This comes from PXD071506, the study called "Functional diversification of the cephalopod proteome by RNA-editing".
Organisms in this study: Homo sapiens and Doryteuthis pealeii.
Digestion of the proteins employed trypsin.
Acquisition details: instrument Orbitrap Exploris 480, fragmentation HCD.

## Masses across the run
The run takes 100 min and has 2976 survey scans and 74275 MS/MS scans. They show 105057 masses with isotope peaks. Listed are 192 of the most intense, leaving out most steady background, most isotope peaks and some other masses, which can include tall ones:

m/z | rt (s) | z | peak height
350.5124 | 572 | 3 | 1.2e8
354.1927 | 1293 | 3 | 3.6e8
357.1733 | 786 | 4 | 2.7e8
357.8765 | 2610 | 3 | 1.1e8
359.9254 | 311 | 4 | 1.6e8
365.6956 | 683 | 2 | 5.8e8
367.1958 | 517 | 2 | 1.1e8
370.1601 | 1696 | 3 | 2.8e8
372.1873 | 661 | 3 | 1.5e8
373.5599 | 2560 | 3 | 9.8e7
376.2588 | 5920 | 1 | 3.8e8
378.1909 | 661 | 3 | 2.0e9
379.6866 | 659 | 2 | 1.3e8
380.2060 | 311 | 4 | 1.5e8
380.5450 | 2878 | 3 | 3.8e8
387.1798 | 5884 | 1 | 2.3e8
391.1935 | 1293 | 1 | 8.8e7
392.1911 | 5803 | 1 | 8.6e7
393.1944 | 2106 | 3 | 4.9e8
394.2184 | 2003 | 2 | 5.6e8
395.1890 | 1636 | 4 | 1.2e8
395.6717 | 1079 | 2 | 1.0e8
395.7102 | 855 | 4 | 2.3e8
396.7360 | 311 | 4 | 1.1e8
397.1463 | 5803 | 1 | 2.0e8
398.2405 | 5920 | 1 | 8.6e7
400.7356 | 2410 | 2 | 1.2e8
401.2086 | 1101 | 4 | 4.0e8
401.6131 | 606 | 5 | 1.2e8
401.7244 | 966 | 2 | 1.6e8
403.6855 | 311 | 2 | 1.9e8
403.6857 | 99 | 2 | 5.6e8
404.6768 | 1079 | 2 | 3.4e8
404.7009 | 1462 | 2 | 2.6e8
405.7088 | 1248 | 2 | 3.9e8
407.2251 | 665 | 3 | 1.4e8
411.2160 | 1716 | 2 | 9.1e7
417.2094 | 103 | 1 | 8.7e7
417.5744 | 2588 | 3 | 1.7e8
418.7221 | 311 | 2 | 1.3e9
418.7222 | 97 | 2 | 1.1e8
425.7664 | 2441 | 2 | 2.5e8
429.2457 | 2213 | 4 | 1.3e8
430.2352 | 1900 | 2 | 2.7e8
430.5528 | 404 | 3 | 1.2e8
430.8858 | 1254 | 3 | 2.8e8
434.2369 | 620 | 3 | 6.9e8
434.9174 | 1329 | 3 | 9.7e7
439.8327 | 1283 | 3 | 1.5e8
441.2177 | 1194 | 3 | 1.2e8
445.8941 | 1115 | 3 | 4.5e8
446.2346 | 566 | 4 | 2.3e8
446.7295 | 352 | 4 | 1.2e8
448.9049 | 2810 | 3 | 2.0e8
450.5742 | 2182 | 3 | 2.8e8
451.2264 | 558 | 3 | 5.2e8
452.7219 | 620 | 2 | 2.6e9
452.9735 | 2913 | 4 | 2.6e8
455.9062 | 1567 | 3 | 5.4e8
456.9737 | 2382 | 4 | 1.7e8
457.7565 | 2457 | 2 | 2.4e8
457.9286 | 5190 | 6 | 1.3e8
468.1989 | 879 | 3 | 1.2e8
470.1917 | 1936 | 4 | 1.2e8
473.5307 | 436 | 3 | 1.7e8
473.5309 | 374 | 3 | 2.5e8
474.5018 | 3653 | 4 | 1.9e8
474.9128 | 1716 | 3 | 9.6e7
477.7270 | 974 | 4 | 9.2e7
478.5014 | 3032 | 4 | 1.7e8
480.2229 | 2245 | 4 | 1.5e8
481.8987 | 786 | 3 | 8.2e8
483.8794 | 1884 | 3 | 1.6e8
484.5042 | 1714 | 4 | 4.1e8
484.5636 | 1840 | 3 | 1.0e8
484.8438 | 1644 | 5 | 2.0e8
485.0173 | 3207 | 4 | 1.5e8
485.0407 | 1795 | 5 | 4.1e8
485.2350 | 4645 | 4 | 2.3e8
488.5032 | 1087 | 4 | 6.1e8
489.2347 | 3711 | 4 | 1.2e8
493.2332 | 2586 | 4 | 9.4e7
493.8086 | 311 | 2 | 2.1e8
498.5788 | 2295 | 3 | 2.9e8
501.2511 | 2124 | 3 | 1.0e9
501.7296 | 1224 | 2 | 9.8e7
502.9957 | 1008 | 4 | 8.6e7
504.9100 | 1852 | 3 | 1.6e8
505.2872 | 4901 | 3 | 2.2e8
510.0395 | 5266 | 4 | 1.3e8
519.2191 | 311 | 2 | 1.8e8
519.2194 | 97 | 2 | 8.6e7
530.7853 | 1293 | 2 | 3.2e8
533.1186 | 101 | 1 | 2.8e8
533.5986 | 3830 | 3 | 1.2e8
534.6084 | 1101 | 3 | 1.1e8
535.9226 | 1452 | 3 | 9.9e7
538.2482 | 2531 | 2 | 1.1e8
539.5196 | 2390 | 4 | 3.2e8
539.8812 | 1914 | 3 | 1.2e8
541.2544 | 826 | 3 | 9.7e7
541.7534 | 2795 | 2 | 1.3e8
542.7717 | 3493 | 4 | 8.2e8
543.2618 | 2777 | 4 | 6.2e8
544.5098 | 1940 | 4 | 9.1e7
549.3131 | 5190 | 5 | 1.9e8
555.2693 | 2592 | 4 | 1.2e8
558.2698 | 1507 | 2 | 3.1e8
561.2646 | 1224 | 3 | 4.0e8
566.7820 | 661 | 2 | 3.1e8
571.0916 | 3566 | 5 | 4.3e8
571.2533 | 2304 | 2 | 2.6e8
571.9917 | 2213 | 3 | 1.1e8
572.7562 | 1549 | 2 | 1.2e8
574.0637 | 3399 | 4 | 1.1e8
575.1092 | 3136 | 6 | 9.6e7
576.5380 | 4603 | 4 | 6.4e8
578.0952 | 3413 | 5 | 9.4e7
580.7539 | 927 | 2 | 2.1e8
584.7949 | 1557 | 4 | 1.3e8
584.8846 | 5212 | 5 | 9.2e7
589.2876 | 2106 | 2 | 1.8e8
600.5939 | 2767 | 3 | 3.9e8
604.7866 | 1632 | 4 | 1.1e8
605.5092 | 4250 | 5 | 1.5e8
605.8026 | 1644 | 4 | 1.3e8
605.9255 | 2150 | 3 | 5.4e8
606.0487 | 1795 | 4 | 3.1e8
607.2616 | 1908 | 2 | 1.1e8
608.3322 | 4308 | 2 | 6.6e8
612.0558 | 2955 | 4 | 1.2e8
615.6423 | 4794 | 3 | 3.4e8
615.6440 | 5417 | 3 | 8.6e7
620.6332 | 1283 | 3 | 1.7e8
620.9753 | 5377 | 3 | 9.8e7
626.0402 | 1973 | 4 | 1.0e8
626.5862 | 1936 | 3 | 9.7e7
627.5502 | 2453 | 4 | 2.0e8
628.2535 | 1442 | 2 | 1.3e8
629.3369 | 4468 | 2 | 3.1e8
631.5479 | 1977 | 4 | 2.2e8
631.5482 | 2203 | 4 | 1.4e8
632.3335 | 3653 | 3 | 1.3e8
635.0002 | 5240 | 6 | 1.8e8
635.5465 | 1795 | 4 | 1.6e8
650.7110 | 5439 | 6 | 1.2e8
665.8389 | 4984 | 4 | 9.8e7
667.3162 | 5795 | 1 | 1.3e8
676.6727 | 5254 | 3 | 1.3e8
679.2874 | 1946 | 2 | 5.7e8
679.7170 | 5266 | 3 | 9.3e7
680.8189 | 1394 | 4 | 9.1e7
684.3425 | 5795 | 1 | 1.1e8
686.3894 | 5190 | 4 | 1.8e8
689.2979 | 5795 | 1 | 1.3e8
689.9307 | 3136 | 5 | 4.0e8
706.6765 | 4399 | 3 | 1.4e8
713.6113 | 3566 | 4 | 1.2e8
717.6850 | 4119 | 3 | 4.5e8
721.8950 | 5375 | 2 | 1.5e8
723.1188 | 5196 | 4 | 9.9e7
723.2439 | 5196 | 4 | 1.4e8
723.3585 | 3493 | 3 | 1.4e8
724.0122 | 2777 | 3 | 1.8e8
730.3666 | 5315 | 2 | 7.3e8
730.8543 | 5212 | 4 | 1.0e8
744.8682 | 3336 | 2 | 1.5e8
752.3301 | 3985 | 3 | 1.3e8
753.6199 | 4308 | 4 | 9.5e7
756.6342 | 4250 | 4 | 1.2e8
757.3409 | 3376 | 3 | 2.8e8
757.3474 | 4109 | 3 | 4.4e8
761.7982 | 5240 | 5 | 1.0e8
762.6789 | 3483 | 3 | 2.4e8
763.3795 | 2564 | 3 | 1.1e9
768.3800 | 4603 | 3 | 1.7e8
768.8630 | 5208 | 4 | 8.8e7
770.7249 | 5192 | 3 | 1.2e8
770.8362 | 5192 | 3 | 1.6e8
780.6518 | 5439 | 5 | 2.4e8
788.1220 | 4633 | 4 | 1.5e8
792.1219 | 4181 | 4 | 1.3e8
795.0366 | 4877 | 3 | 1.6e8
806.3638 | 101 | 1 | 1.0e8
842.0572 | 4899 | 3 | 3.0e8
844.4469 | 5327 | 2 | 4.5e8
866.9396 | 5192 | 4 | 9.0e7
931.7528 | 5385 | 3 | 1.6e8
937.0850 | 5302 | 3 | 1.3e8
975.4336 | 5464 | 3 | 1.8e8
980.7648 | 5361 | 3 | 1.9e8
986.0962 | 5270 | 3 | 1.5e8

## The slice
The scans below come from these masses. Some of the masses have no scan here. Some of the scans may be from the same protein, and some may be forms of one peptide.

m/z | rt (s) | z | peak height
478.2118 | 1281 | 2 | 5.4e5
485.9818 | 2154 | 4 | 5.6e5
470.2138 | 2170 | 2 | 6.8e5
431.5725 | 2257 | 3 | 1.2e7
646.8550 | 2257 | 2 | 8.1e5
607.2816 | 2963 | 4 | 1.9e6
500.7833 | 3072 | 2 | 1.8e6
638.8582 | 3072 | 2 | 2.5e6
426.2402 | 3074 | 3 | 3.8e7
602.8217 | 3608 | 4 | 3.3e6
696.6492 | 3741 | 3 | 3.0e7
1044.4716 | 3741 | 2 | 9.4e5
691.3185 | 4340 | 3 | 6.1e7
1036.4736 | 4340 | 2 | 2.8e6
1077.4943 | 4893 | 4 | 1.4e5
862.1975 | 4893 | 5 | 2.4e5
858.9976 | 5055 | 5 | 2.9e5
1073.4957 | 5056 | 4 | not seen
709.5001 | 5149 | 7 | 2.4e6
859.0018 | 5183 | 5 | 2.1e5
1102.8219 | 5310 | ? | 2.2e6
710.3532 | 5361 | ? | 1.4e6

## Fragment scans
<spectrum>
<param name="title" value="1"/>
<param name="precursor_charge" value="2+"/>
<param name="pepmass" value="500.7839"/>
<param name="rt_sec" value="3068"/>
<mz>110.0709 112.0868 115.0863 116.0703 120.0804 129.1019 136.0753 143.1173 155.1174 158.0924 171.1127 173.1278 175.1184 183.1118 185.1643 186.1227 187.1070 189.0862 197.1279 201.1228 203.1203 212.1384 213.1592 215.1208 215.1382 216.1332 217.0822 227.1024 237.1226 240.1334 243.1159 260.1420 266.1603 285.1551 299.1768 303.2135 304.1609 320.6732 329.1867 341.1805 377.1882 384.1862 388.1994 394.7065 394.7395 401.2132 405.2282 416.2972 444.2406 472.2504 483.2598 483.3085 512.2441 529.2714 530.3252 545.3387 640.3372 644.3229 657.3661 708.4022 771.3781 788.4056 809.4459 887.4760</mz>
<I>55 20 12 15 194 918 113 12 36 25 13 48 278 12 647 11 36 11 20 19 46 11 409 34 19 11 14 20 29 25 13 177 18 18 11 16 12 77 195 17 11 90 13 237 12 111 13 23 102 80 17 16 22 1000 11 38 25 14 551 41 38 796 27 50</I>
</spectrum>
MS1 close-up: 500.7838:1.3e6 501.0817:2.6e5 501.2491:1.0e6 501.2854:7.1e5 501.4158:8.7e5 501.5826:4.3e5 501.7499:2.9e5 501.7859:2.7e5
Peak labels: [(175.1184, "y1 +R"), (304.1609, "y2 +E"), (401.2132, "y3 +P"), (472.2504, "y4 +A"), (529.2714, "y5 +G"), (657.3661, "y6 +K"), (329.1867, "y6 2+"), (788.4056, "y7 +M"), (394.7065, "y7 2+"), (887.4760, "y8 +V"), (444.2406, "y8 2+"), (213.1592, "b2 +LV"), (158.0924, "y1-NH3"), (384.1862, "y3-NH3"), (512.2441, "y5-NH3"), (640.3372, "y6-NH3"), (320.6732, "y6-NH3 2+"), (771.3781, "y7-NH3"), (185.1643, "a2"), (186.1227, "internal KG"), (227.1024, "internal PE"), (260.1420, "internal MK"), (388.1994, "internal MKGA"), (112.0868, "Imm-R-NH3")]
First choice: LVMKGAPER
Posterior probability: 99%
Protein: Sodium/potassium-transporting ATPase subunit alpha (A4LAB2, Doryteuthis pealeii) (or a close relative)

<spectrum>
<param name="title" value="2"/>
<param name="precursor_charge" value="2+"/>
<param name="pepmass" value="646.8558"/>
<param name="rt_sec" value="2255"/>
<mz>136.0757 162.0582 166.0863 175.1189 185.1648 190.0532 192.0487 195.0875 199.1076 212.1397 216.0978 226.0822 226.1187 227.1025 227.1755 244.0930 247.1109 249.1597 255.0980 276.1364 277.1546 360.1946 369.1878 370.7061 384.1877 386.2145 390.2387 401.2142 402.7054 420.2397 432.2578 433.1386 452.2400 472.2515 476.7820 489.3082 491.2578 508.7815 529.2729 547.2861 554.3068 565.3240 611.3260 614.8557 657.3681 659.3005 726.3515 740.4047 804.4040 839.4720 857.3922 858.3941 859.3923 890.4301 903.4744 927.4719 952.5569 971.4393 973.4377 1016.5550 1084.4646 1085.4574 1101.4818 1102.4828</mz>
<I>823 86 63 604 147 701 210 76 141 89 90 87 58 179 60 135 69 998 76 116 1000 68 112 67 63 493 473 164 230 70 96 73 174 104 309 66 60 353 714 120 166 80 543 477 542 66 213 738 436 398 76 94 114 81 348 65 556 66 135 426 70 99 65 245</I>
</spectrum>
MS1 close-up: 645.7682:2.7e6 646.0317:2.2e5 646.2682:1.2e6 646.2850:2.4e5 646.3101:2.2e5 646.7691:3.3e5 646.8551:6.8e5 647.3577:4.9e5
Compared with scan 1, this peptide measures about 292.14 Da heavier. Shared peaks include that scan's y1, y3, y4, y5 and y6.
Peak labels: [(175.1189, "y1 +R"), (401.2142, "y3 +PE"), (472.2515, "y4 +A"), (529.2729, "y5 +G"), (657.3681, "y6 +K"), (804.4040, "y7 +M[+15.9949]"), (402.7054, "y7 2+"), (903.4744, "y8 +V"), (452.2400, "y8 2+"), (1016.5550, "y9 +L"), (508.7815, "y9 2+"), (565.3240, "y10 2+ +I"), (277.1546, "b2 +YI"), (390.2387, "b3 +L"), (489.3082, "b4 +V"), (384.1877, "y3-NH3"), (740.4047, "y7-CH4SO"), (370.7061, "y7-CH4SO 2+"), (839.4720, "y8-CH4SO"), (420.2397, "y8-CH4SO 2+"), (952.5569, "y9-CH4SO"), (476.7820, "y9-CH4SO 2+"), (249.1597, "a2"), (614.8557, "precursor-CH4SO 2+"), (199.1076, "internal PE-CO"), (226.1187, "internal GAP"), (227.1025, "internal PE"), (227.1755, "internal IL"), (247.1109, "internal VM[+15.9949]"), (276.1364, "internal M[+15.9949]K"), (360.1946, "internal LVM[+15.9949]"), (136.0757, "Imm-Y")]
First choice: YILVM[+15.9949]KGAPER
Posterior probability: 90%
Alternatives: YLLVM[+15.9949]KGAPER (5%)
Protein: Sodium/potassium-transporting ATPase subunit alpha (A4LAB2, Doryteuthis pealeii)

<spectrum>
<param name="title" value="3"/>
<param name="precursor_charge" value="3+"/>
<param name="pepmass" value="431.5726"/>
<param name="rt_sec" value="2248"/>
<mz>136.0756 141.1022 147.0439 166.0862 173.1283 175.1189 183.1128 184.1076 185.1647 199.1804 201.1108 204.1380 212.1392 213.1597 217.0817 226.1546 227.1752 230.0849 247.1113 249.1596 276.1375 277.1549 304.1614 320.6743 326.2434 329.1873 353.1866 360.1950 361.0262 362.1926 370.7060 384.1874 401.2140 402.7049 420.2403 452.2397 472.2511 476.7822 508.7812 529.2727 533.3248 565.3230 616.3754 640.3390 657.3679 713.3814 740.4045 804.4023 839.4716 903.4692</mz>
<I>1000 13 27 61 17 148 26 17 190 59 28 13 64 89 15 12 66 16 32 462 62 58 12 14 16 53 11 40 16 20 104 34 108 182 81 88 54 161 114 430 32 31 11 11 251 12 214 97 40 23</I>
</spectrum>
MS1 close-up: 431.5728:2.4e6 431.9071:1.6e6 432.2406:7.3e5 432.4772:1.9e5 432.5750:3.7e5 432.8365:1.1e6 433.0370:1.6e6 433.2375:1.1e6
Same neutral mass as scan 2, at another charge and at about the same time. Shared peaks include that scan's y5, y6, y7, y7 2+, y8, y8 2+, y9 2+ and y10 2+.
Peak labels: [(175.1189, "y1 +R"), (304.1614, "y2 +E"), (401.2140, "y3 +P"), (201.1108, "y3 2+"), (472.2511, "y4 +A"), (529.2727, "y5 +G"), (657.3679, "y6 +K"), (329.1873, "y6 2+"), (804.4023, "y7 +M[+15.9949]"), (402.7049, "y7 2+"), (903.4692, "y8 +V"), (452.2397, "y8 2+"), (508.7812, "y9 2+ +L"), (565.3230, "y10 2+ +I"), (277.1549, "b2 +YI"), (384.1874, "y3-NH3"), (640.3390, "y6-NH3"), (320.6743, "y6-NH3 2+"), (740.4045, "y7-CH4SO"), (370.7060, "y7-CH4SO 2+"), (839.4716, "y8-CH4SO"), (420.2403, "y8-CH4SO 2+"), (476.7822, "y9-CH4SO 2+"), (533.3248, "y10-CH4SO 2+"), (249.1596, "a2"), (185.1647, "internal LV-CO"), (199.1804, "internal IL-CO"), (213.1597, "internal LV"), (227.1752, "internal IL"), (247.1113, "internal VM[+15.9949]"), (276.1375, "internal M[+15.9949]K"), (326.2434, "internal ILV"), (360.1950, "internal LVM[+15.9949]"), (136.0756, "Imm-Y")]
First choice: YILVM[+15.9949]KGAPER
Posterior probability: 90%
Alternatives: YLLVM[+15.9949]KGAPER (5%)
Protein: Sodium/potassium-transporting ATPase subunit alpha (A4LAB2, Doryteuthis pealeii)

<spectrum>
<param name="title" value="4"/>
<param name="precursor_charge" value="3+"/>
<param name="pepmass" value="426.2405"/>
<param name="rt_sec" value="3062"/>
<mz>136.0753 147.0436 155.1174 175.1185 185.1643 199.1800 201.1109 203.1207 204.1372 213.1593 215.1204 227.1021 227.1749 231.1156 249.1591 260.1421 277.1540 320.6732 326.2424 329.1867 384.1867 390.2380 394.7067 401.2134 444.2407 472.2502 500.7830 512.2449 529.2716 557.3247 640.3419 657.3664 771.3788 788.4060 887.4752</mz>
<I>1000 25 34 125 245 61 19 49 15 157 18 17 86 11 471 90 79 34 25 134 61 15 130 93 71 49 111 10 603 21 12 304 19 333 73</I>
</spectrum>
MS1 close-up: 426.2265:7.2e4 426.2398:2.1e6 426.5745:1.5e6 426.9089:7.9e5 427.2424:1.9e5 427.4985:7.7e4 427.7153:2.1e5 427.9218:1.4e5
Relative to scan 3, this peptide measures about 16.00 Da lighter. Shared peaks include scan 3's b2, y1, y3, y3 2+, y4, y5, y6 and y6 2+. Moved by the same mass, divided by the ion's charge: that scan's y7 to 788.4060, y7 2+ to 394.7067, y8 to 887.4752, y8 2+ to 444.2407, y9 2+ to 500.7830.
Peak labels: [(175.1185, "y1 +R"), (401.2134, "y3 +PE"), (201.1109, "y3 2+"), (472.2502, "y4 +A"), (529.2716, "y5 +G"), (657.3664, "y6 +K"), (329.1867, "y6 2+"), (788.4060, "y7 +M"), (394.7067, "y7 2+"), (887.4752, "y8 +V"), (444.2407, "y8 2+"), (500.7830, "y9 2+ +L"), (557.3247, "y10 2+ +I"), (277.1540, "b2 +YI"), (390.2380, "b3 +L"), (384.1867, "y3-NH3"), (512.2449, "y5-NH3"), (640.3419, "y6-NH3"), (320.6732, "y6-NH3 2+"), (771.3788, "y7-NH3"), (249.1591, "a2"), (185.1643, "internal LV-CO"), (199.1800, "internal IL-CO"), (203.1207, "internal VM-CO"), (213.1593, "internal LV"), (227.1021, "internal PE"), (227.1749, "internal IL"), (231.1156, "internal VM"), (260.1421, "internal MK"), (326.2424, "internal ILV"), (136.0753, "Imm-Y")]
First choice: YILVMKGAPER
Posterior probability: 90%
Alternatives: YLLVMKGAPER (5%)
Protein: Sodium/potassium-transporting ATPase subunit alpha (A4LAB2, Doryteuthis pealeii)

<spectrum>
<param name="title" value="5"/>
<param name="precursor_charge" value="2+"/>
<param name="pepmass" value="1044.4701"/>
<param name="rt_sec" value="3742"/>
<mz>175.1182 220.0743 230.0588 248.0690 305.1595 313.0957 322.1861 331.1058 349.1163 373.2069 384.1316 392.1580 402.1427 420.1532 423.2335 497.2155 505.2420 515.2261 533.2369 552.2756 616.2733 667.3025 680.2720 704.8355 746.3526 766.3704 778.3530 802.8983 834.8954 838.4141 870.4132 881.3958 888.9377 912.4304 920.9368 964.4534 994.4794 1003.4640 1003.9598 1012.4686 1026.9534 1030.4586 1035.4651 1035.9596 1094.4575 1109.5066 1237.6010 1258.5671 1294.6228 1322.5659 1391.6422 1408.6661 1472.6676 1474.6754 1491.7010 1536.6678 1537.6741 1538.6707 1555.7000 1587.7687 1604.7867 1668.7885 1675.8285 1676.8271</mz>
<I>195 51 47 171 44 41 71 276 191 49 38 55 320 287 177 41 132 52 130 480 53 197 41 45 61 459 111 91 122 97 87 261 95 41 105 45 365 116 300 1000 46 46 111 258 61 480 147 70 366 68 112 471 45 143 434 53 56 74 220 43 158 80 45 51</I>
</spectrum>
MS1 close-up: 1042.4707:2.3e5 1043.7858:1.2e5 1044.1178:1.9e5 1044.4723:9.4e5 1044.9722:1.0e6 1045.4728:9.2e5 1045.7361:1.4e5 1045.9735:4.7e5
Peak labels: [(175.1182, "y1 +R"), (322.1861, "y2 +F"), (423.2335, "y3 +T"), (552.2756, "y4 +E"), (667.3025, "y5 +D"), (766.3704, "y6 +V"), (881.3958, "y7 +D"), (994.4794, "y8 +L"), (1109.5066, "y9 +D"), (1237.6010, "y10 +K"), (1294.6228, "y11 +G"), (1408.6661, "y12 +N"), (704.8355, "y12 2+"), (1555.7000, "y13 +M[+15.9949]"), (778.3530, "y13 2+"), (1668.7885, "y14 +L"), (834.8954, "y14 2+"), (870.4132, "y15 2+ +A"), (920.9368, "y16 2+ +T"), (964.4534, "y17 2+ +S"), (248.0690, "b2 +C[+57.0215]S"), (349.1163, "b3 +T"), (420.1532, "b4 +A"), (533.2369, "b5 +L"), (680.2720, "b6 +M[+15.9949]"), (1094.4575, "b10"), (1322.5659, "b12 +LD"), (1536.6678, "b14 +VD"), (305.1595, "y2-NH3"), (1391.6422, "y12-NH3"), (1491.7010, "y13-CH4SO"), (1538.6707, "y13-NH3"), (746.3526, "y13-CH4SO 2+"), (1604.7867, "y14-CH4SO"), (802.8983, "y14-CH4SO 2+"), (1675.8285, "y15-CH4SO"), (838.4141, "y15-CH4SO 2+"), (888.9377, "y16-CH4SO 2+"), (912.4304, "y16-NH3 2+"), (230.0588, "b2-H2O"), (331.1058, "b3-H2O"), (402.1427, "b4-H2O"), (515.2261, "b5-H2O"), (616.2733, "b6-CH4SO"), (1030.4586, "b10-CH4SO"), (1258.5671, "b12-CH4SO"), (1472.6676, "b14-CH4SO"), (220.0743, "a2"), (392.1580, "a4"), (505.2420, "a5"), (1012.4686, "precursor-CH4SO 2+"), (1035.4651, "precursor-H2O 2+"), (1035.9596, "precursor-NH3 2+"), (373.2069, "internal STAL"), (1537.6741, "b14 13C"), (1676.8271, "y15-CH4SO 13C")]
First choice: C[+57.0215]STALM[+15.9949]NGKDLDVDETFR
Posterior probability: 99%
Protein: Sodium/potassium-transporting ATPase subunit alpha (A4LAB2, Doryteuthis pealeii)

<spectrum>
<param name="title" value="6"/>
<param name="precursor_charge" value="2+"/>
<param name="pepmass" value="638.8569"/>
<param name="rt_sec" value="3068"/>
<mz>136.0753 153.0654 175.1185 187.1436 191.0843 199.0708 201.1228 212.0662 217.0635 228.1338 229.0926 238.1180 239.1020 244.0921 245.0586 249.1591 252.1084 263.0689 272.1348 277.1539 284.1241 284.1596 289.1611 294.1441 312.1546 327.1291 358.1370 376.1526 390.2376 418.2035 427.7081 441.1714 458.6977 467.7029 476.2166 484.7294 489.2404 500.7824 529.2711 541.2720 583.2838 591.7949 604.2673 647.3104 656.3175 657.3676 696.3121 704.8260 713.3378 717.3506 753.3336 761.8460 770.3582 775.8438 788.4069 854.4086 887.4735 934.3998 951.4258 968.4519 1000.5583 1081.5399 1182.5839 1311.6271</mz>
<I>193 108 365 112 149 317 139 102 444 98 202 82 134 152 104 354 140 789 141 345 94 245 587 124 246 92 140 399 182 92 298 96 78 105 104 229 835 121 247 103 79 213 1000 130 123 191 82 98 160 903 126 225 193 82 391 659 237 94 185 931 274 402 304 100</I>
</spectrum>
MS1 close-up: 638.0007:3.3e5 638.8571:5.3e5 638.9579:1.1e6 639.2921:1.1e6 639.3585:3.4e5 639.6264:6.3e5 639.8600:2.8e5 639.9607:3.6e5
The same neutral mass as scan 4, in a different charge state and at about the same time. Shared peaks include scan 4's b2, b3, y1, y5, y6, y7, y8 and y9 2+.
Peak labels: [(175.1185, "y1 +R"), (529.2711, "y5"), (657.3676, "y6 +K"), (788.4069, "y7 +M"), (887.4735, "y8 +V"), (1000.5583, "y9 +L"), (500.7824, "y9 2+"), (277.1539, "b2 +YI"), (390.2376, "b3 +L"), (249.1591, "a2"), (136.0753, "Imm-Y")]
First choice: YILVMKGAPER
Posterior probability: 90%
Alternatives: YLLVMKGAPER (5%)
Protein: Sodium/potassium-transporting ATPase subunit alpha (A4LAB2, Doryteuthis pealeii)

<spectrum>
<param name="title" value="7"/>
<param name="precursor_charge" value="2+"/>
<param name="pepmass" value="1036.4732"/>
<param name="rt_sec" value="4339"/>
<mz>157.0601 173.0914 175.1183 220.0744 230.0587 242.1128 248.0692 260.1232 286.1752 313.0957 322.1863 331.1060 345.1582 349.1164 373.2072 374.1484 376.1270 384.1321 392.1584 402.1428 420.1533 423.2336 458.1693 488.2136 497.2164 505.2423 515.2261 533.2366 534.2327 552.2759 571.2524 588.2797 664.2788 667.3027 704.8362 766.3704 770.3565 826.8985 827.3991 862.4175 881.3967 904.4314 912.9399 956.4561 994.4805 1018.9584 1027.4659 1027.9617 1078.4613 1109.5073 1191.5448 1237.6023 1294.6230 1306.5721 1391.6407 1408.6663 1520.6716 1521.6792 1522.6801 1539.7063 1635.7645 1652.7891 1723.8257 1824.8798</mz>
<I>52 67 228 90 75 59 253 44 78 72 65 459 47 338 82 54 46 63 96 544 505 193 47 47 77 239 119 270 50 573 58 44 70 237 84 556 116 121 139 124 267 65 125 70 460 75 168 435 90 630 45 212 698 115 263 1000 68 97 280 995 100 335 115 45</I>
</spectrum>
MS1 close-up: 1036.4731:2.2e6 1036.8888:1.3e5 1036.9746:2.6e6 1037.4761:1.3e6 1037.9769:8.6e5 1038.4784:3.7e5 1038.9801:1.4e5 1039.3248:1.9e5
Against scan 5, the neutral mass is about 15.99 Da lighter. Shared peaks include that scan's y6, y7, y8, y9, y10, y11, y12 and y12 2+. Shifted by that mass: scan 5's b6 to 664.2788, b10 to 1078.4613, b12 to 1306.5721, b14 to 1520.6716, y13 to 1539.7063.
Peak labels: [(175.1183, "y1 +R"), (322.1863, "y2 +F"), (423.2336, "y3 +T"), (552.2759, "y4 +E"), (667.3027, "y5 +D"), (766.3704, "y6 +V"), (881.3967, "y7 +D"), (994.4805, "y8 +L"), (1109.5073, "y9 +D"), (1237.6023, "y10 +K"), (1294.6230, "y11 +G"), (1408.6663, "y12 +N"), (704.8362, "y12 2+"), (1539.7063, "y13 +M"), (770.3565, "y13 2+"), (1652.7891, "y14 +L"), (826.8985, "y14 2+"), (1723.8257, "y15 +A"), (862.4175, "y15 2+"), (1824.8798, "y16 +T"), (912.9399, "y16 2+"), (956.4561, "y17 2+ +S"), (248.0692, "b2 +C[+57.0215]S"), (349.1164, "b3 +T"), (420.1533, "b4 +A"), (533.2366, "b5 +L"), (664.2788, "b6 +M"), (1078.4613, "b10"), (1191.5448, "b11 +L"), (1306.5721, "b12 +D"), (1520.6716, "b14 +VD"), (1391.6407, "y12-NH3"), (1522.6801, "y13-NH3"), (1635.7645, "y14-NH3"), (904.4314, "y16-NH3 2+"), (230.0587, "b2-H2O"), (331.1060, "b3-H2O"), (402.1428, "b4-H2O"), (515.2261, "b5-H2O"), (220.0744, "a2"), (392.1584, "a4"), (505.2423, "a5"), (1027.4659, "precursor-H2O 2+"), (1027.9617, "precursor-NH3 2+"), (173.0914, "internal TA"), (242.1128, "internal STA-H2O"), (260.1232, "internal STA"), (286.1752, "internal TAL"), (373.2072, "internal STAL"), (827.3991, "y14 2+ 13C"), (1521.6792, "b14 13C")]
First choice: C[+57.0215]STALMNGKDLDVDETFR
Posterior probability: 99%
Protein: Sodium/potassium-transporting ATPase subunit alpha (A4LAB2, Doryteuthis pealeii)

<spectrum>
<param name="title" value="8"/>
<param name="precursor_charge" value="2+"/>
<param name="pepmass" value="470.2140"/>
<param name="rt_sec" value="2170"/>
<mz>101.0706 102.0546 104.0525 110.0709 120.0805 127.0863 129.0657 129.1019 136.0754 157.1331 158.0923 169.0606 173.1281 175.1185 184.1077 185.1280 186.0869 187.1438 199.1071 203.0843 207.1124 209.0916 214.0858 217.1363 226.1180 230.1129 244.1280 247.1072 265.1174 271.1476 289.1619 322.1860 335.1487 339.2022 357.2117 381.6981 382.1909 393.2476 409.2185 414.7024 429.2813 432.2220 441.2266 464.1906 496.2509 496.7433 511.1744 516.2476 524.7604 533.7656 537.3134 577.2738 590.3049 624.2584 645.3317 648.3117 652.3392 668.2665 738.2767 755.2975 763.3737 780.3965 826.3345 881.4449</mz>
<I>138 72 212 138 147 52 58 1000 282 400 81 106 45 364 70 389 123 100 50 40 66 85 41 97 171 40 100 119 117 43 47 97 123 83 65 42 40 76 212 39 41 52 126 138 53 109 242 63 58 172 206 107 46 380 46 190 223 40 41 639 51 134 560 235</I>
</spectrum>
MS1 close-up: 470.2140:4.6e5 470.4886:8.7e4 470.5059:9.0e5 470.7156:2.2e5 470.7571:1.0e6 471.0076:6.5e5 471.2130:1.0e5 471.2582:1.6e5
Peak labels: [(175.1185, "y1 +R"), (289.1619, "y2 +N"), (511.1744, "y3 +C[+119.0041]"), (624.2584, "y4 +L"), (755.2975, "y5 +M"), (826.3345, "y6 +A"), (185.1280, "b2 +IA"), (158.0923, "y1-NH3"), (738.2767, "y5-NH3"), (157.1331, "a2"), (104.0525, "Imm-M")]
First choice: IAMLC[+119.0041]NR
Posterior probability: 90%
Protein: Sodium/potassium-transporting ATPase subunit alpha (A4LAB2, Doryteuthis pealeii)

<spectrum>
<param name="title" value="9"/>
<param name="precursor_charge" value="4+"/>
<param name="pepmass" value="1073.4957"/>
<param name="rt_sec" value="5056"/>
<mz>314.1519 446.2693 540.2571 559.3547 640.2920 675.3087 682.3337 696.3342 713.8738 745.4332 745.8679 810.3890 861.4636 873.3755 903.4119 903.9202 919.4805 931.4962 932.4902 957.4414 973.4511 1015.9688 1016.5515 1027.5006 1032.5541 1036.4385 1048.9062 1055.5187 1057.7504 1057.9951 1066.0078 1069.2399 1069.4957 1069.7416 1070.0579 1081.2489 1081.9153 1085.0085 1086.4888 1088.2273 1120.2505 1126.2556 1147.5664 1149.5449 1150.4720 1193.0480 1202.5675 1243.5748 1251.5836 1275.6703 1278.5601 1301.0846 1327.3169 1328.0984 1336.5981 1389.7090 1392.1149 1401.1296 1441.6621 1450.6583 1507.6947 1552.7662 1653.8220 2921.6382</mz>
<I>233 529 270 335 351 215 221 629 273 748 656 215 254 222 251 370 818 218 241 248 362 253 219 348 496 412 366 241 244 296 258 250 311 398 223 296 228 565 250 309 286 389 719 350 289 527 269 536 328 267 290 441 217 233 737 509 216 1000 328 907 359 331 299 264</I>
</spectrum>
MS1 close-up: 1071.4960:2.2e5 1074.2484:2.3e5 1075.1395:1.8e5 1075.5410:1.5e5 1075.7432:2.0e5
Peak labels: [(446.2693, "y4"), (559.3547, "y5 +I"), (745.4332, "y6 +W"), (931.4962, "y8 +AD"), (1032.5541, "y9 +T"), (1147.5664, "y10 +D"), (1275.6703, "y11 +K"), (1389.7090, "y12 +N"), (1552.7662, "y13 +Y"), (1653.8220, "y14 +T"), (1027.5006, "y18 2+"), (1085.0085, "y19 2+ +D"), (1149.5449, "y20 2+ +E"), (1193.0480, "y21 2+ +S"), (1243.5748, "y22 2+ +T"), (1301.0846, "y23 2+ +D"), (1336.5981, "y24 2+ +A"), (1401.1296, "y25 2+ +E"), (1450.6583, "y26 2+ +V"), (540.2571, "b5"), (873.3755, "b7 +M[+15.9949]W"), (1036.4385, "b8 +Y"), (1150.4720, "b10 +GG"), (1278.5601, "b11 +K"), (696.3342, "b12 2+ +I"), (745.8679, "b13 2+ +V"), (810.3890, "b14 2+ +E"), (903.4119, "b16 2+ +AD"), (1328.0984, "y24-NH3 2+"), (1392.1149, "y25-H2O 2+"), (1441.6621, "y26-H2O 2+"), (314.1519, "b3-H2O"), (1069.2399, "precursor-NH3 4+"), (903.9202, "b16 2+ 13C"), (1069.4957, "precursor-NH3 4+ 13C"), (1069.7416, "precursor-NH3 4+ 13C2")]
First choice: MTVAHM[+15.9949]WYGGKIVEADTSEDQSNATYNKDTADWIALSR
Posterior probability: 98%
Protein: Sodium/potassium-transporting ATPase subunit alpha (A4LAB2, Doryteuthis pealeii)

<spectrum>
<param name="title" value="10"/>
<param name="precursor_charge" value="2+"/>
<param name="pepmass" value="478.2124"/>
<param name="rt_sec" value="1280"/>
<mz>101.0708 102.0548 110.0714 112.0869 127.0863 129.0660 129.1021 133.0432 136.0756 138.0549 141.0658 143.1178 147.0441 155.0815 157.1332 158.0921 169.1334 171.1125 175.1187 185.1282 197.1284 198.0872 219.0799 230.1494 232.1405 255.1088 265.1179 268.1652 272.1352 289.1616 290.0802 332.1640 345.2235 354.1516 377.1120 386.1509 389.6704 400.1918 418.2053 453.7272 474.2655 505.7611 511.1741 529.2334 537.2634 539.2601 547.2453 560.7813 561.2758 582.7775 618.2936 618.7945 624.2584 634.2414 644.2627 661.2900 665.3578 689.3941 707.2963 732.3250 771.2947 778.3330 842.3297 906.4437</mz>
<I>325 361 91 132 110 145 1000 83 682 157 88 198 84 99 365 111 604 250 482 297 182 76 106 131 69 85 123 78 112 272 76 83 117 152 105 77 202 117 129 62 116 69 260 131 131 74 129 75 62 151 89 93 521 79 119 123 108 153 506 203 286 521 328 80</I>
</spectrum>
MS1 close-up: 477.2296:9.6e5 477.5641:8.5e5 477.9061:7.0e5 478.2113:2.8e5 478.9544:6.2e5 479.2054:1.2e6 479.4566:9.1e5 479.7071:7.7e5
Against scan 8, this peptide measures about 16.00 Da heavier. Shared peaks include scan 8's b2, y1, y2, y3 and y4. Shifted by that mass: that scan's y5 to 771.2947, y6 to 842.3297.
Peak labels: [(175.1187, "y1 +R"), (289.1616, "y2 +N"), (511.1741, "y3 +C[+119.0041]"), (624.2584, "y4 +L"), (771.2947, "y5 +M[+15.9949]"), (386.1509, "y5 2+"), (842.3297, "y6 +A"), (185.1282, "b2 +IA"), (332.1640, "b3 +M[+15.9949]"), (158.0921, "y1-NH3"), (272.1352, "y2-NH3"), (707.2963, "y5-CH4SO"), (354.1516, "y5-CH4SO 2+"), (778.3330, "y6-CH4SO"), (268.1652, "b3-CH4SO"), (157.1332, "a2"), (112.0869, "Imm-R-NH3")]
First choice: IAM[+15.9949]LC[+119.0041]NR
Posterior probability: 90%
Protein: Sodium/potassium-transporting ATPase subunit alpha (A4LAB2, Doryteuthis pealeii)

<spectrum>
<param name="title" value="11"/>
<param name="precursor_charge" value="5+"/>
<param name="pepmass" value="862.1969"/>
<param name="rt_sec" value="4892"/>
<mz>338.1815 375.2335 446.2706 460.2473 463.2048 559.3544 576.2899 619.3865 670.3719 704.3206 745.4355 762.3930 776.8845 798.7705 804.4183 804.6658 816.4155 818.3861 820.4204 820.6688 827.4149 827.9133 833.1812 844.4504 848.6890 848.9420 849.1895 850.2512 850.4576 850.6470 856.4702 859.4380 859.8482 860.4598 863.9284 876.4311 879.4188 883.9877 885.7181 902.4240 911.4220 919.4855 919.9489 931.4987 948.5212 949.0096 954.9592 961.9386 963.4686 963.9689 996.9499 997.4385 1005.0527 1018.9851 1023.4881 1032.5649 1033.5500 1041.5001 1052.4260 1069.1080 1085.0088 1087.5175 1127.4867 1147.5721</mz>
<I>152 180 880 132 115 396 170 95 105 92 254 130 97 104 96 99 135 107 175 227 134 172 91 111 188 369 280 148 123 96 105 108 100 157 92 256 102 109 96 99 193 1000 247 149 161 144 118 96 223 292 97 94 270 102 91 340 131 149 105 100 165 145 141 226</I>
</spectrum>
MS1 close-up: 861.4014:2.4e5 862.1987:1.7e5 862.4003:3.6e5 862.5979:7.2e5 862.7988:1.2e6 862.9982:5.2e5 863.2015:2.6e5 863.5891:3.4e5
Relative to scan 9, the neutral mass is about 15.99 Da heavier. Shared peaks include scan 9's y4, y5, y6, y8, y10 and y19 2+. Moved by the same mass, divided by the ion's charge: scan 9's b8 to 1052.4260, b12 2+ to 704.3206, b14 2+ to 818.3861, b16 2+ to 911.4220.
Peak labels: [(375.2335, "y3 +LSR"), (446.2706, "y4 +A"), (559.3544, "y5 +I"), (745.4355, "y6 +W"), (860.4598, "y7 +D"), (931.4987, "y8 +A"), (1147.5721, "y10 +DT"), (776.8845, "y13 2+ +YNK"), (827.4149, "y14 2+ +T"), (919.9489, "y16 2+ +NA"), (963.4686, "y17 2+ +S"), (1085.0088, "y19 2+ +DQ"), (1052.4260, "b8"), (704.3206, "b12 2+"), (818.3861, "b14 2+ +VE"), (911.4220, "b16 2+ +AD"), (961.9386, "b17 2+ +T"), (1127.4867, "b20 2+ +SED"), (954.9592, "y17-NH3 2+"), (1018.9851, "y18-NH3 2+"), (902.4240, "b16-H2O 2+"), (996.9499, "b18-NH3 2+"), (827.9133, "y14 2+ 13C"), (963.9689, "y17 2+ 13C")]
First choice: M[+15.9949]TVAHM[+15.9949]WYGGKIVEADTSEDQSNATYNKDTADWIALSR
Posterior probability: 95%
Protein: Sodium/potassium-transporting ATPase subunit alpha (A4LAB2, Doryteuthis pealeii)

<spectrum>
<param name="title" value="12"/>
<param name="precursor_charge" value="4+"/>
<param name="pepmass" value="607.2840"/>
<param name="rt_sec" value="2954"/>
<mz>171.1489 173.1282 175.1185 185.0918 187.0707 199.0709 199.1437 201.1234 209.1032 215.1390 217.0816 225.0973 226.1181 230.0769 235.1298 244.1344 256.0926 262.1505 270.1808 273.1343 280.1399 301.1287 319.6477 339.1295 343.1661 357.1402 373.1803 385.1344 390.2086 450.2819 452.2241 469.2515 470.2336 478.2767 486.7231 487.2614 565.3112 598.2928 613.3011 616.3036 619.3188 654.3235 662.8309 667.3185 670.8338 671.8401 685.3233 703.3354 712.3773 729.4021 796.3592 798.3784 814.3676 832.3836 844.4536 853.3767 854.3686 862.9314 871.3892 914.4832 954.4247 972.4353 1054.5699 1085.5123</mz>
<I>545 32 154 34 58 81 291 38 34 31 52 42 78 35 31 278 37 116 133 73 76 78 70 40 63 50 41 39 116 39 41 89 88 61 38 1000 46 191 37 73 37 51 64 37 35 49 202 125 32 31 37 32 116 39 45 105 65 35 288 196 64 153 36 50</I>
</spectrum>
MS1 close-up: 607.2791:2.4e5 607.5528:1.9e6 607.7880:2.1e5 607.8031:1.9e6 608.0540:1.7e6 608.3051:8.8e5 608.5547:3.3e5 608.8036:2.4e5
Peak labels: [(175.1185, "y1 +R"), (262.1505, "y2 +S"), (390.2086, "y3 +Q"), (487.2614, "y4 +P"), (244.1344, "y4 2+"), (616.3036, "y5 +E"), (373.1803, "y3-NH3"), (469.2515, "y4-H2O"), (470.2336, "y4-NH3"), (235.1298, "y4-H2O 2+"), (598.2928, "y5-H2O"), (685.3233, "y6-H3PO4"), (343.1661, "y6-H3PO4 2+"), (814.3676, "y7-H3PO4"), (871.3892, "y8-H3PO4"), (972.4353, "y9-H3PO4"), (486.7231, "y9-H3PO4 2+"), (1085.5123, "y10-H3PO4"), (173.1282, "internal SL-CO"), (187.0707, "internal GE"), (201.1234, "internal SL"), (209.1032, "internal AH"), (215.1390, "internal LT"), (225.0973, "internal HS"), (226.1181, "internal PQ"), (230.0769, "internal DN"), (280.1399, "internal AAH")]
First choice: VAAHSFKVDNSSLTGES[+79.9663]EPQSR
Posterior probability: 60%
Alternatives: VAAHSFKVDNSSLT[+79.9663]GESEPQSR (25%); anything else (15%)
Protein: Sodium/potassium-transporting ATPase subunit alpha (A4LAB2, Doryteuthis pealeii)

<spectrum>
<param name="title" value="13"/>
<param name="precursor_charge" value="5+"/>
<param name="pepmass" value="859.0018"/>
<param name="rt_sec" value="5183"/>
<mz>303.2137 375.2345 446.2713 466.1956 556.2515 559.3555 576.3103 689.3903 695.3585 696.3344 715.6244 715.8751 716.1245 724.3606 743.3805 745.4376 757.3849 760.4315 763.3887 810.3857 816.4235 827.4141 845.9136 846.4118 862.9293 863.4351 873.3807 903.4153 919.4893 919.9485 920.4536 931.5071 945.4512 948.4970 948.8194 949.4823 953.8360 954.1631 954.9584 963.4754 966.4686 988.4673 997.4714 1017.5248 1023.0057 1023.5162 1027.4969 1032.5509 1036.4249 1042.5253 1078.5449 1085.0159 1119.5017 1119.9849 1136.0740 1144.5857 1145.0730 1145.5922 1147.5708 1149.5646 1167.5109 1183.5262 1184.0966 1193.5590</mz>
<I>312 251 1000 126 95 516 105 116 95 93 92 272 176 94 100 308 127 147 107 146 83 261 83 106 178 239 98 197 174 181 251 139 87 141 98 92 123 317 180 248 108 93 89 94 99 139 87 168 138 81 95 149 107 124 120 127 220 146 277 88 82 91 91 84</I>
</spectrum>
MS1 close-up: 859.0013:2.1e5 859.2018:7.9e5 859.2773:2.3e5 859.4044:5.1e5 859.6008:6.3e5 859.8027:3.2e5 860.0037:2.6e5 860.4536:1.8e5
Same neutral mass as scan 9, at another charge, but 2 min later. A modification may sit on another residue here, which would move the fragments between the two sites. The peaks in common include scan 9's y4, y5, y6, y8, y9, y10, y18 2+ and y19 2+.
Peak labels: [(375.2345, "y3 +LSR"), (446.2713, "y4 +A"), (559.3555, "y5 +I"), (745.4376, "y6 +W"), (931.5071, "y8 +AD"), (1032.5509, "y9 +T"), (1147.5708, "y10 +D"), (695.3585, "y12 2+ +NK"), (827.4141, "y14 2+ +TY"), (862.9293, "y15 2+ +A"), (919.9485, "y16 2+ +N"), (963.4754, "y17 2+ +S"), (1027.4969, "y18 2+ +Q"), (1085.0159, "y19 2+ +D"), (556.2515, "b5"), (873.3807, "b7 +MW"), (1036.4249, "b8 +Y"), (696.3344, "b12 2+"), (810.3857, "b14 2+ +VE"), (845.9136, "b15 2+ +A"), (903.4153, "b16 2+ +D"), (997.4714, "b18 2+ +TS"), (1119.5017, "b20 2+ +ED"), (1183.5262, "b21 2+ +Q"), (954.9584, "y17-NH3 2+"), (988.4673, "b18-H2O 2+"), (846.4118, "b15 2+ 13C"), (863.4351, "y15 2+ 13C"), (920.4536, "y16 2+ 13C")]
First choice: M[+15.9949]TVAHMWYGGKIVEADTSEDQSNATYNKDTADWIALSR
Posterior probability: 65%
Alternatives: MTVAHM[+15.9949]WYGGKIVEADTSEDQSNATYNKDTADWIALSR (30%)
Protein: Sodium/potassium-transporting ATPase subunit alpha (A4LAB2, Doryteuthis pealeii)

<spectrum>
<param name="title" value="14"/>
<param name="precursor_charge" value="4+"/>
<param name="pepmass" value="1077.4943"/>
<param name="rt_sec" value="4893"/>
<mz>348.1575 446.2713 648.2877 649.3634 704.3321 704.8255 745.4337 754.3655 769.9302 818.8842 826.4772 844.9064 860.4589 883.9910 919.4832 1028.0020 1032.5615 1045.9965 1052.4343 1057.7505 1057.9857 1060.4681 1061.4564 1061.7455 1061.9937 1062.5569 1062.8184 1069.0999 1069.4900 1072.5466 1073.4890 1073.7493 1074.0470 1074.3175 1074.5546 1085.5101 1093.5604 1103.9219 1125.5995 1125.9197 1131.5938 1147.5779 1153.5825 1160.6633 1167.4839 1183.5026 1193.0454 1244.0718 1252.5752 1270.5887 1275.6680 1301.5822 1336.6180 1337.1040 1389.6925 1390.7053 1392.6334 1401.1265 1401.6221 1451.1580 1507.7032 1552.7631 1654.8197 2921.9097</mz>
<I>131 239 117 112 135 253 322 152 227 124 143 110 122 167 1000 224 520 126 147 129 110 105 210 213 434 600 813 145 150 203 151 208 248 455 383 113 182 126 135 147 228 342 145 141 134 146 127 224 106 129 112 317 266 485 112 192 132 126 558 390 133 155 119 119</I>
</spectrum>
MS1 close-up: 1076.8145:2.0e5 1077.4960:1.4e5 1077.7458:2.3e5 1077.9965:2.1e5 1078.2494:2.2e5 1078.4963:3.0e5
Same neutral mass as scan 11, in a different charge state and at about the same time. Shared peaks include scan 11's b8, b12 2+, y4, y6, y7 and y10.
Peak labels: [(446.2713, "y4"), (745.4337, "y6 +WI"), (860.4589, "y7 +D"), (1032.5615, "y9 +TA"), (1147.5779, "y10 +D"), (1275.6680, "y11 +K"), (1389.6925, "y12 +N"), (1552.7631, "y13 +Y"), (1193.0454, "y21 2+"), (1336.6180, "y24 2+ +ADT"), (1401.1265, "y25 2+ +E"), (348.1575, "b3 +M[+15.9949]TV"), (1052.4343, "b8"), (704.3321, "b12 2+"), (1392.6334, "y25-NH3 2+"), (844.9064, "b15-H2O 2+"), (1061.4564, "b19-NH3 2+")]
First choice: M[+15.9949]TVAHM[+15.9949]WYGGKIVEADTSEDQSNATYNKDTADWIALSR
Posterior probability: 90%
Protein: Sodium/potassium-transporting ATPase subunit alpha (A4LAB2, Doryteuthis pealeii)

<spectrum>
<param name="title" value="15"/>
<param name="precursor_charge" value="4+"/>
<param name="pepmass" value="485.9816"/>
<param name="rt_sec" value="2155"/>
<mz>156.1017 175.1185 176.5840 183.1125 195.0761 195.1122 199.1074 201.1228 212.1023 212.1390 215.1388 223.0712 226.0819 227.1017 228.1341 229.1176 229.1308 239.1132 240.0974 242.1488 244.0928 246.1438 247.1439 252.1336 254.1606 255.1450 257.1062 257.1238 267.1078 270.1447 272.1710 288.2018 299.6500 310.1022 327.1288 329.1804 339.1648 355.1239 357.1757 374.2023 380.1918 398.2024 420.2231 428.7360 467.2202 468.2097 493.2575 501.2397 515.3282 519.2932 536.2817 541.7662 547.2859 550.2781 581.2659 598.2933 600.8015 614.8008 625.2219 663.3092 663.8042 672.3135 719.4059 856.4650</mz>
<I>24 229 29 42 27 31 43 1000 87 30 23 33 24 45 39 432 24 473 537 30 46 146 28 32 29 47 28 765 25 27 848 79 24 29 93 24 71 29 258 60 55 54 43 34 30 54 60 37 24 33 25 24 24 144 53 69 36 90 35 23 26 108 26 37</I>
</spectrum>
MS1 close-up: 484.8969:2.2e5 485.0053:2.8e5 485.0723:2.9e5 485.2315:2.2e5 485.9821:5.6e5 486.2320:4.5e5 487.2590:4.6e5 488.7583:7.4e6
Peak labels: [(175.1185, "y1 +R"), (272.1710, "y2 +P"), (501.2397, "y4 +ND"), (598.2933, "y5 +P"), (299.6500, "y5 2+"), (420.2231, "b3 +KYQ"), (519.2932, "b4 +V"), (719.4059, "b6 +SI"), (856.4650, "b7 +H"), (428.7360, "b7 2+"), (493.2575, "b8 2+ +E"), (550.2781, "b9 2+ +N"), (614.8008, "b10 2+ +E"), (672.3135, "b11 2+ +D"), (254.1606, "y2-H2O"), (255.1450, "y2-NH3"), (581.2659, "y5-NH3"), (541.7662, "b9-NH3 2+"), (663.3092, "b11-H2O 2+"), (663.8042, "b11-NH3 2+"), (327.1288, "internal DPN"), (380.1918, "internal IHE"), (467.2202, "internal SIHE")]
First choice: KYQVSIHENEDPNDPR
Posterior probability: 99%
Protein: Sodium/potassium-transporting ATPase subunit alpha (A4LAB2, Doryteuthis pealeii)

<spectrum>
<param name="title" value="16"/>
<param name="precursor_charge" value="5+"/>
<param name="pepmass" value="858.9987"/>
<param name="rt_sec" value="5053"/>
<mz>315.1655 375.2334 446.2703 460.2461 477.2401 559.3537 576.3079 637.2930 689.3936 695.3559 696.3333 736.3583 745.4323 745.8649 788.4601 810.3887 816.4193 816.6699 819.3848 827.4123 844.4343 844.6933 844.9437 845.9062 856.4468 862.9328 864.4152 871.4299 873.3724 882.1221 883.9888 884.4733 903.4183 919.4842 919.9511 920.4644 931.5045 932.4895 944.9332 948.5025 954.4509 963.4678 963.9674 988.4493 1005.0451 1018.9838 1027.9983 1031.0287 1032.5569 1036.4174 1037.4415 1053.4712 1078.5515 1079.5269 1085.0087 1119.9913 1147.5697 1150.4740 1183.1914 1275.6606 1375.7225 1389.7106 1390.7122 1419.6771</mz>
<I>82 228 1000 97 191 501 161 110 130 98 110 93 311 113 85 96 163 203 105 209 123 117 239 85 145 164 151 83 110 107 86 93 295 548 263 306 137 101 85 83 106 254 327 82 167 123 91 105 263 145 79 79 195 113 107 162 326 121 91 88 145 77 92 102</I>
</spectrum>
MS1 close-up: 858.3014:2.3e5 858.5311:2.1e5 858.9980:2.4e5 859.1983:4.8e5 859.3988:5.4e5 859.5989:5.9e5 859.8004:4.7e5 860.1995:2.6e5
Same neutral mass as scan 9, at another charge and at about the same time. The peaks in common include scan 9's y4, y5, y6, y8, y10, y11, y12 and y19 2+.
Peak labels: [(375.2334, "y3 +LSR"), (446.2703, "y4 +A"), (559.3537, "y5 +I"), (745.4323, "y6 +W"), (931.5045, "y8 +AD"), (1147.5697, "y10 +DT"), (1275.6606, "y11 +K"), (1389.7106, "y12 +N"), (695.3559, "y12 2+"), (827.4123, "y14 2+ +TY"), (862.9328, "y15 2+ +A"), (919.9511, "y16 2+ +N"), (963.4678, "y17 2+ +S"), (1085.0087, "y19 2+ +DQ"), (873.3724, "b7"), (1150.4740, "b10 +YGG"), (696.3333, "b12 2+ +KI"), (745.8649, "b13 2+ +V"), (810.3887, "b14 2+ +E"), (845.9062, "b15 2+ +A"), (903.4183, "b16 2+ +D"), (1018.9838, "y18-NH3 2+"), (944.9332, "b17-H2O 2+"), (988.4493, "b18-H2O 2+"), (1053.4712, "b19-NH3 2+"), (963.9674, "y17 2+ 13C"), (1390.7122, "y12 13C")]
First choice: MTVAHM[+15.9949]WYGGKIVEADTSEDQSNATYNKDTADWIALSR
Posterior probability: 80%
Alternatives: M[+15.9949]TVAHMWYGGKIVEADTSEDQSNATYNKDTADWIALSR (15%)
Protein: Sodium/potassium-transporting ATPase subunit alpha (A4LAB2, Doryteuthis pealeii)

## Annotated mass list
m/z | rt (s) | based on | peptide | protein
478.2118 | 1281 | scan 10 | IAM[+15.9949]LC[+119.0041]NR | Sodium/potassium-transporting ATPase subunit alpha (A4LAB2)
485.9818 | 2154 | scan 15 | KYQVSIHENEDPNDPR | Sodium/potassium-transporting ATPase subunit alpha (A4LAB2)
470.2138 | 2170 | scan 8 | IAMLC[+119.0041]NR | Sodium/potassium-transporting ATPase subunit alpha (A4LAB2)
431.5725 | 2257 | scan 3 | YILVM[+15.9949]KGAPER | Sodium/potassium-transporting ATPase subunit alpha (A4LAB2)
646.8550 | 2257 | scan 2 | YILVM[+15.9949]KGAPER | Sodium/potassium-transporting ATPase subunit alpha (A4LAB2)
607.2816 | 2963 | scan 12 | VAAHSFKVDNSSLTGES[+79.9663]EPQSR (site uncertain) | Sodium/potassium-transporting ATPase subunit alpha (A4LAB2)
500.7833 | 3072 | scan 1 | LVMKGAPER | Sodium/potassium-transporting ATPase subunit alpha (A4LAB2) (or a close relative)
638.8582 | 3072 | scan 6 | YILVMKGAPER | Sodium/potassium-transporting ATPase subunit alpha (A4LAB2)
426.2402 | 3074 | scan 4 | YILVMKGAPER | Sodium/potassium-transporting ATPase subunit alpha (A4LAB2)
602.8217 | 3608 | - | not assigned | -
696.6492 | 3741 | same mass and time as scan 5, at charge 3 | C[+57.0215]STALM[+15.9949]NGKDLDVDETFR | Sodium/potassium-transporting ATPase subunit alpha (A4LAB2)
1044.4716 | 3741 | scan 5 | C[+57.0215]STALM[+15.9949]NGKDLDVDETFR | Sodium/potassium-transporting ATPase subunit alpha (A4LAB2)
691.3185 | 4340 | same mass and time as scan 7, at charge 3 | C[+57.0215]STALMNGKDLDVDETFR | Sodium/potassium-transporting ATPase subunit alpha (A4LAB2)
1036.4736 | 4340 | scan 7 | C[+57.0215]STALMNGKDLDVDETFR | Sodium/potassium-transporting ATPase subunit alpha (A4LAB2)
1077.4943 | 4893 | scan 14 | M[+15.9949]TVAHM[+15.9949]WYGGKIVEADTSEDQSNATYNKDTADWIALSR | Sodium/potassium-transporting ATPase subunit alpha (A4LAB2)
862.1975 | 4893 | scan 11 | M[+15.9949]TVAHM[+15.9949]WYGGKIVEADTSEDQSNATYNKDTADWIALSR | Sodium/potassium-transporting ATPase subunit alpha (A4LAB2)
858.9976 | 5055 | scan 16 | MTVAHM[+15.9949]WYGGKIVEADTSEDQSNATYNKDTADWIALSR (site uncertain) | Sodium/potassium-transporting ATPase subunit alpha (A4LAB2)
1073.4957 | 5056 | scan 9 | MTVAHM[+15.9949]WYGGKIVEADTSEDQSNATYNKDTADWIALSR | Sodium/potassium-transporting ATPase subunit alpha (A4LAB2)
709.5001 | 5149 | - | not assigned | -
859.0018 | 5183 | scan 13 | M[+15.9949]TVAHMWYGGKIVEADTSEDQSNATYNKDTADWIALSR (site uncertain) | Sodium/potassium-transporting ATPase subunit alpha (A4LAB2)
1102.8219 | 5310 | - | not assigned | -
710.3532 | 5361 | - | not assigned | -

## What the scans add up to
- Scans 1, 2, 3, 4, 5, 6, 7, 8, 9, 10, 11, 12, 13, 14, 15 and 16: 7 peptides of Sodium/potassium-transporting ATPase subunit alpha (A4LAB2, Doryteuthis pealeii). These scans cover residues 211-232, 391-435, 492-518 and 523-540 of its 1028 residues. 1 of the peptides could also come from a close relative.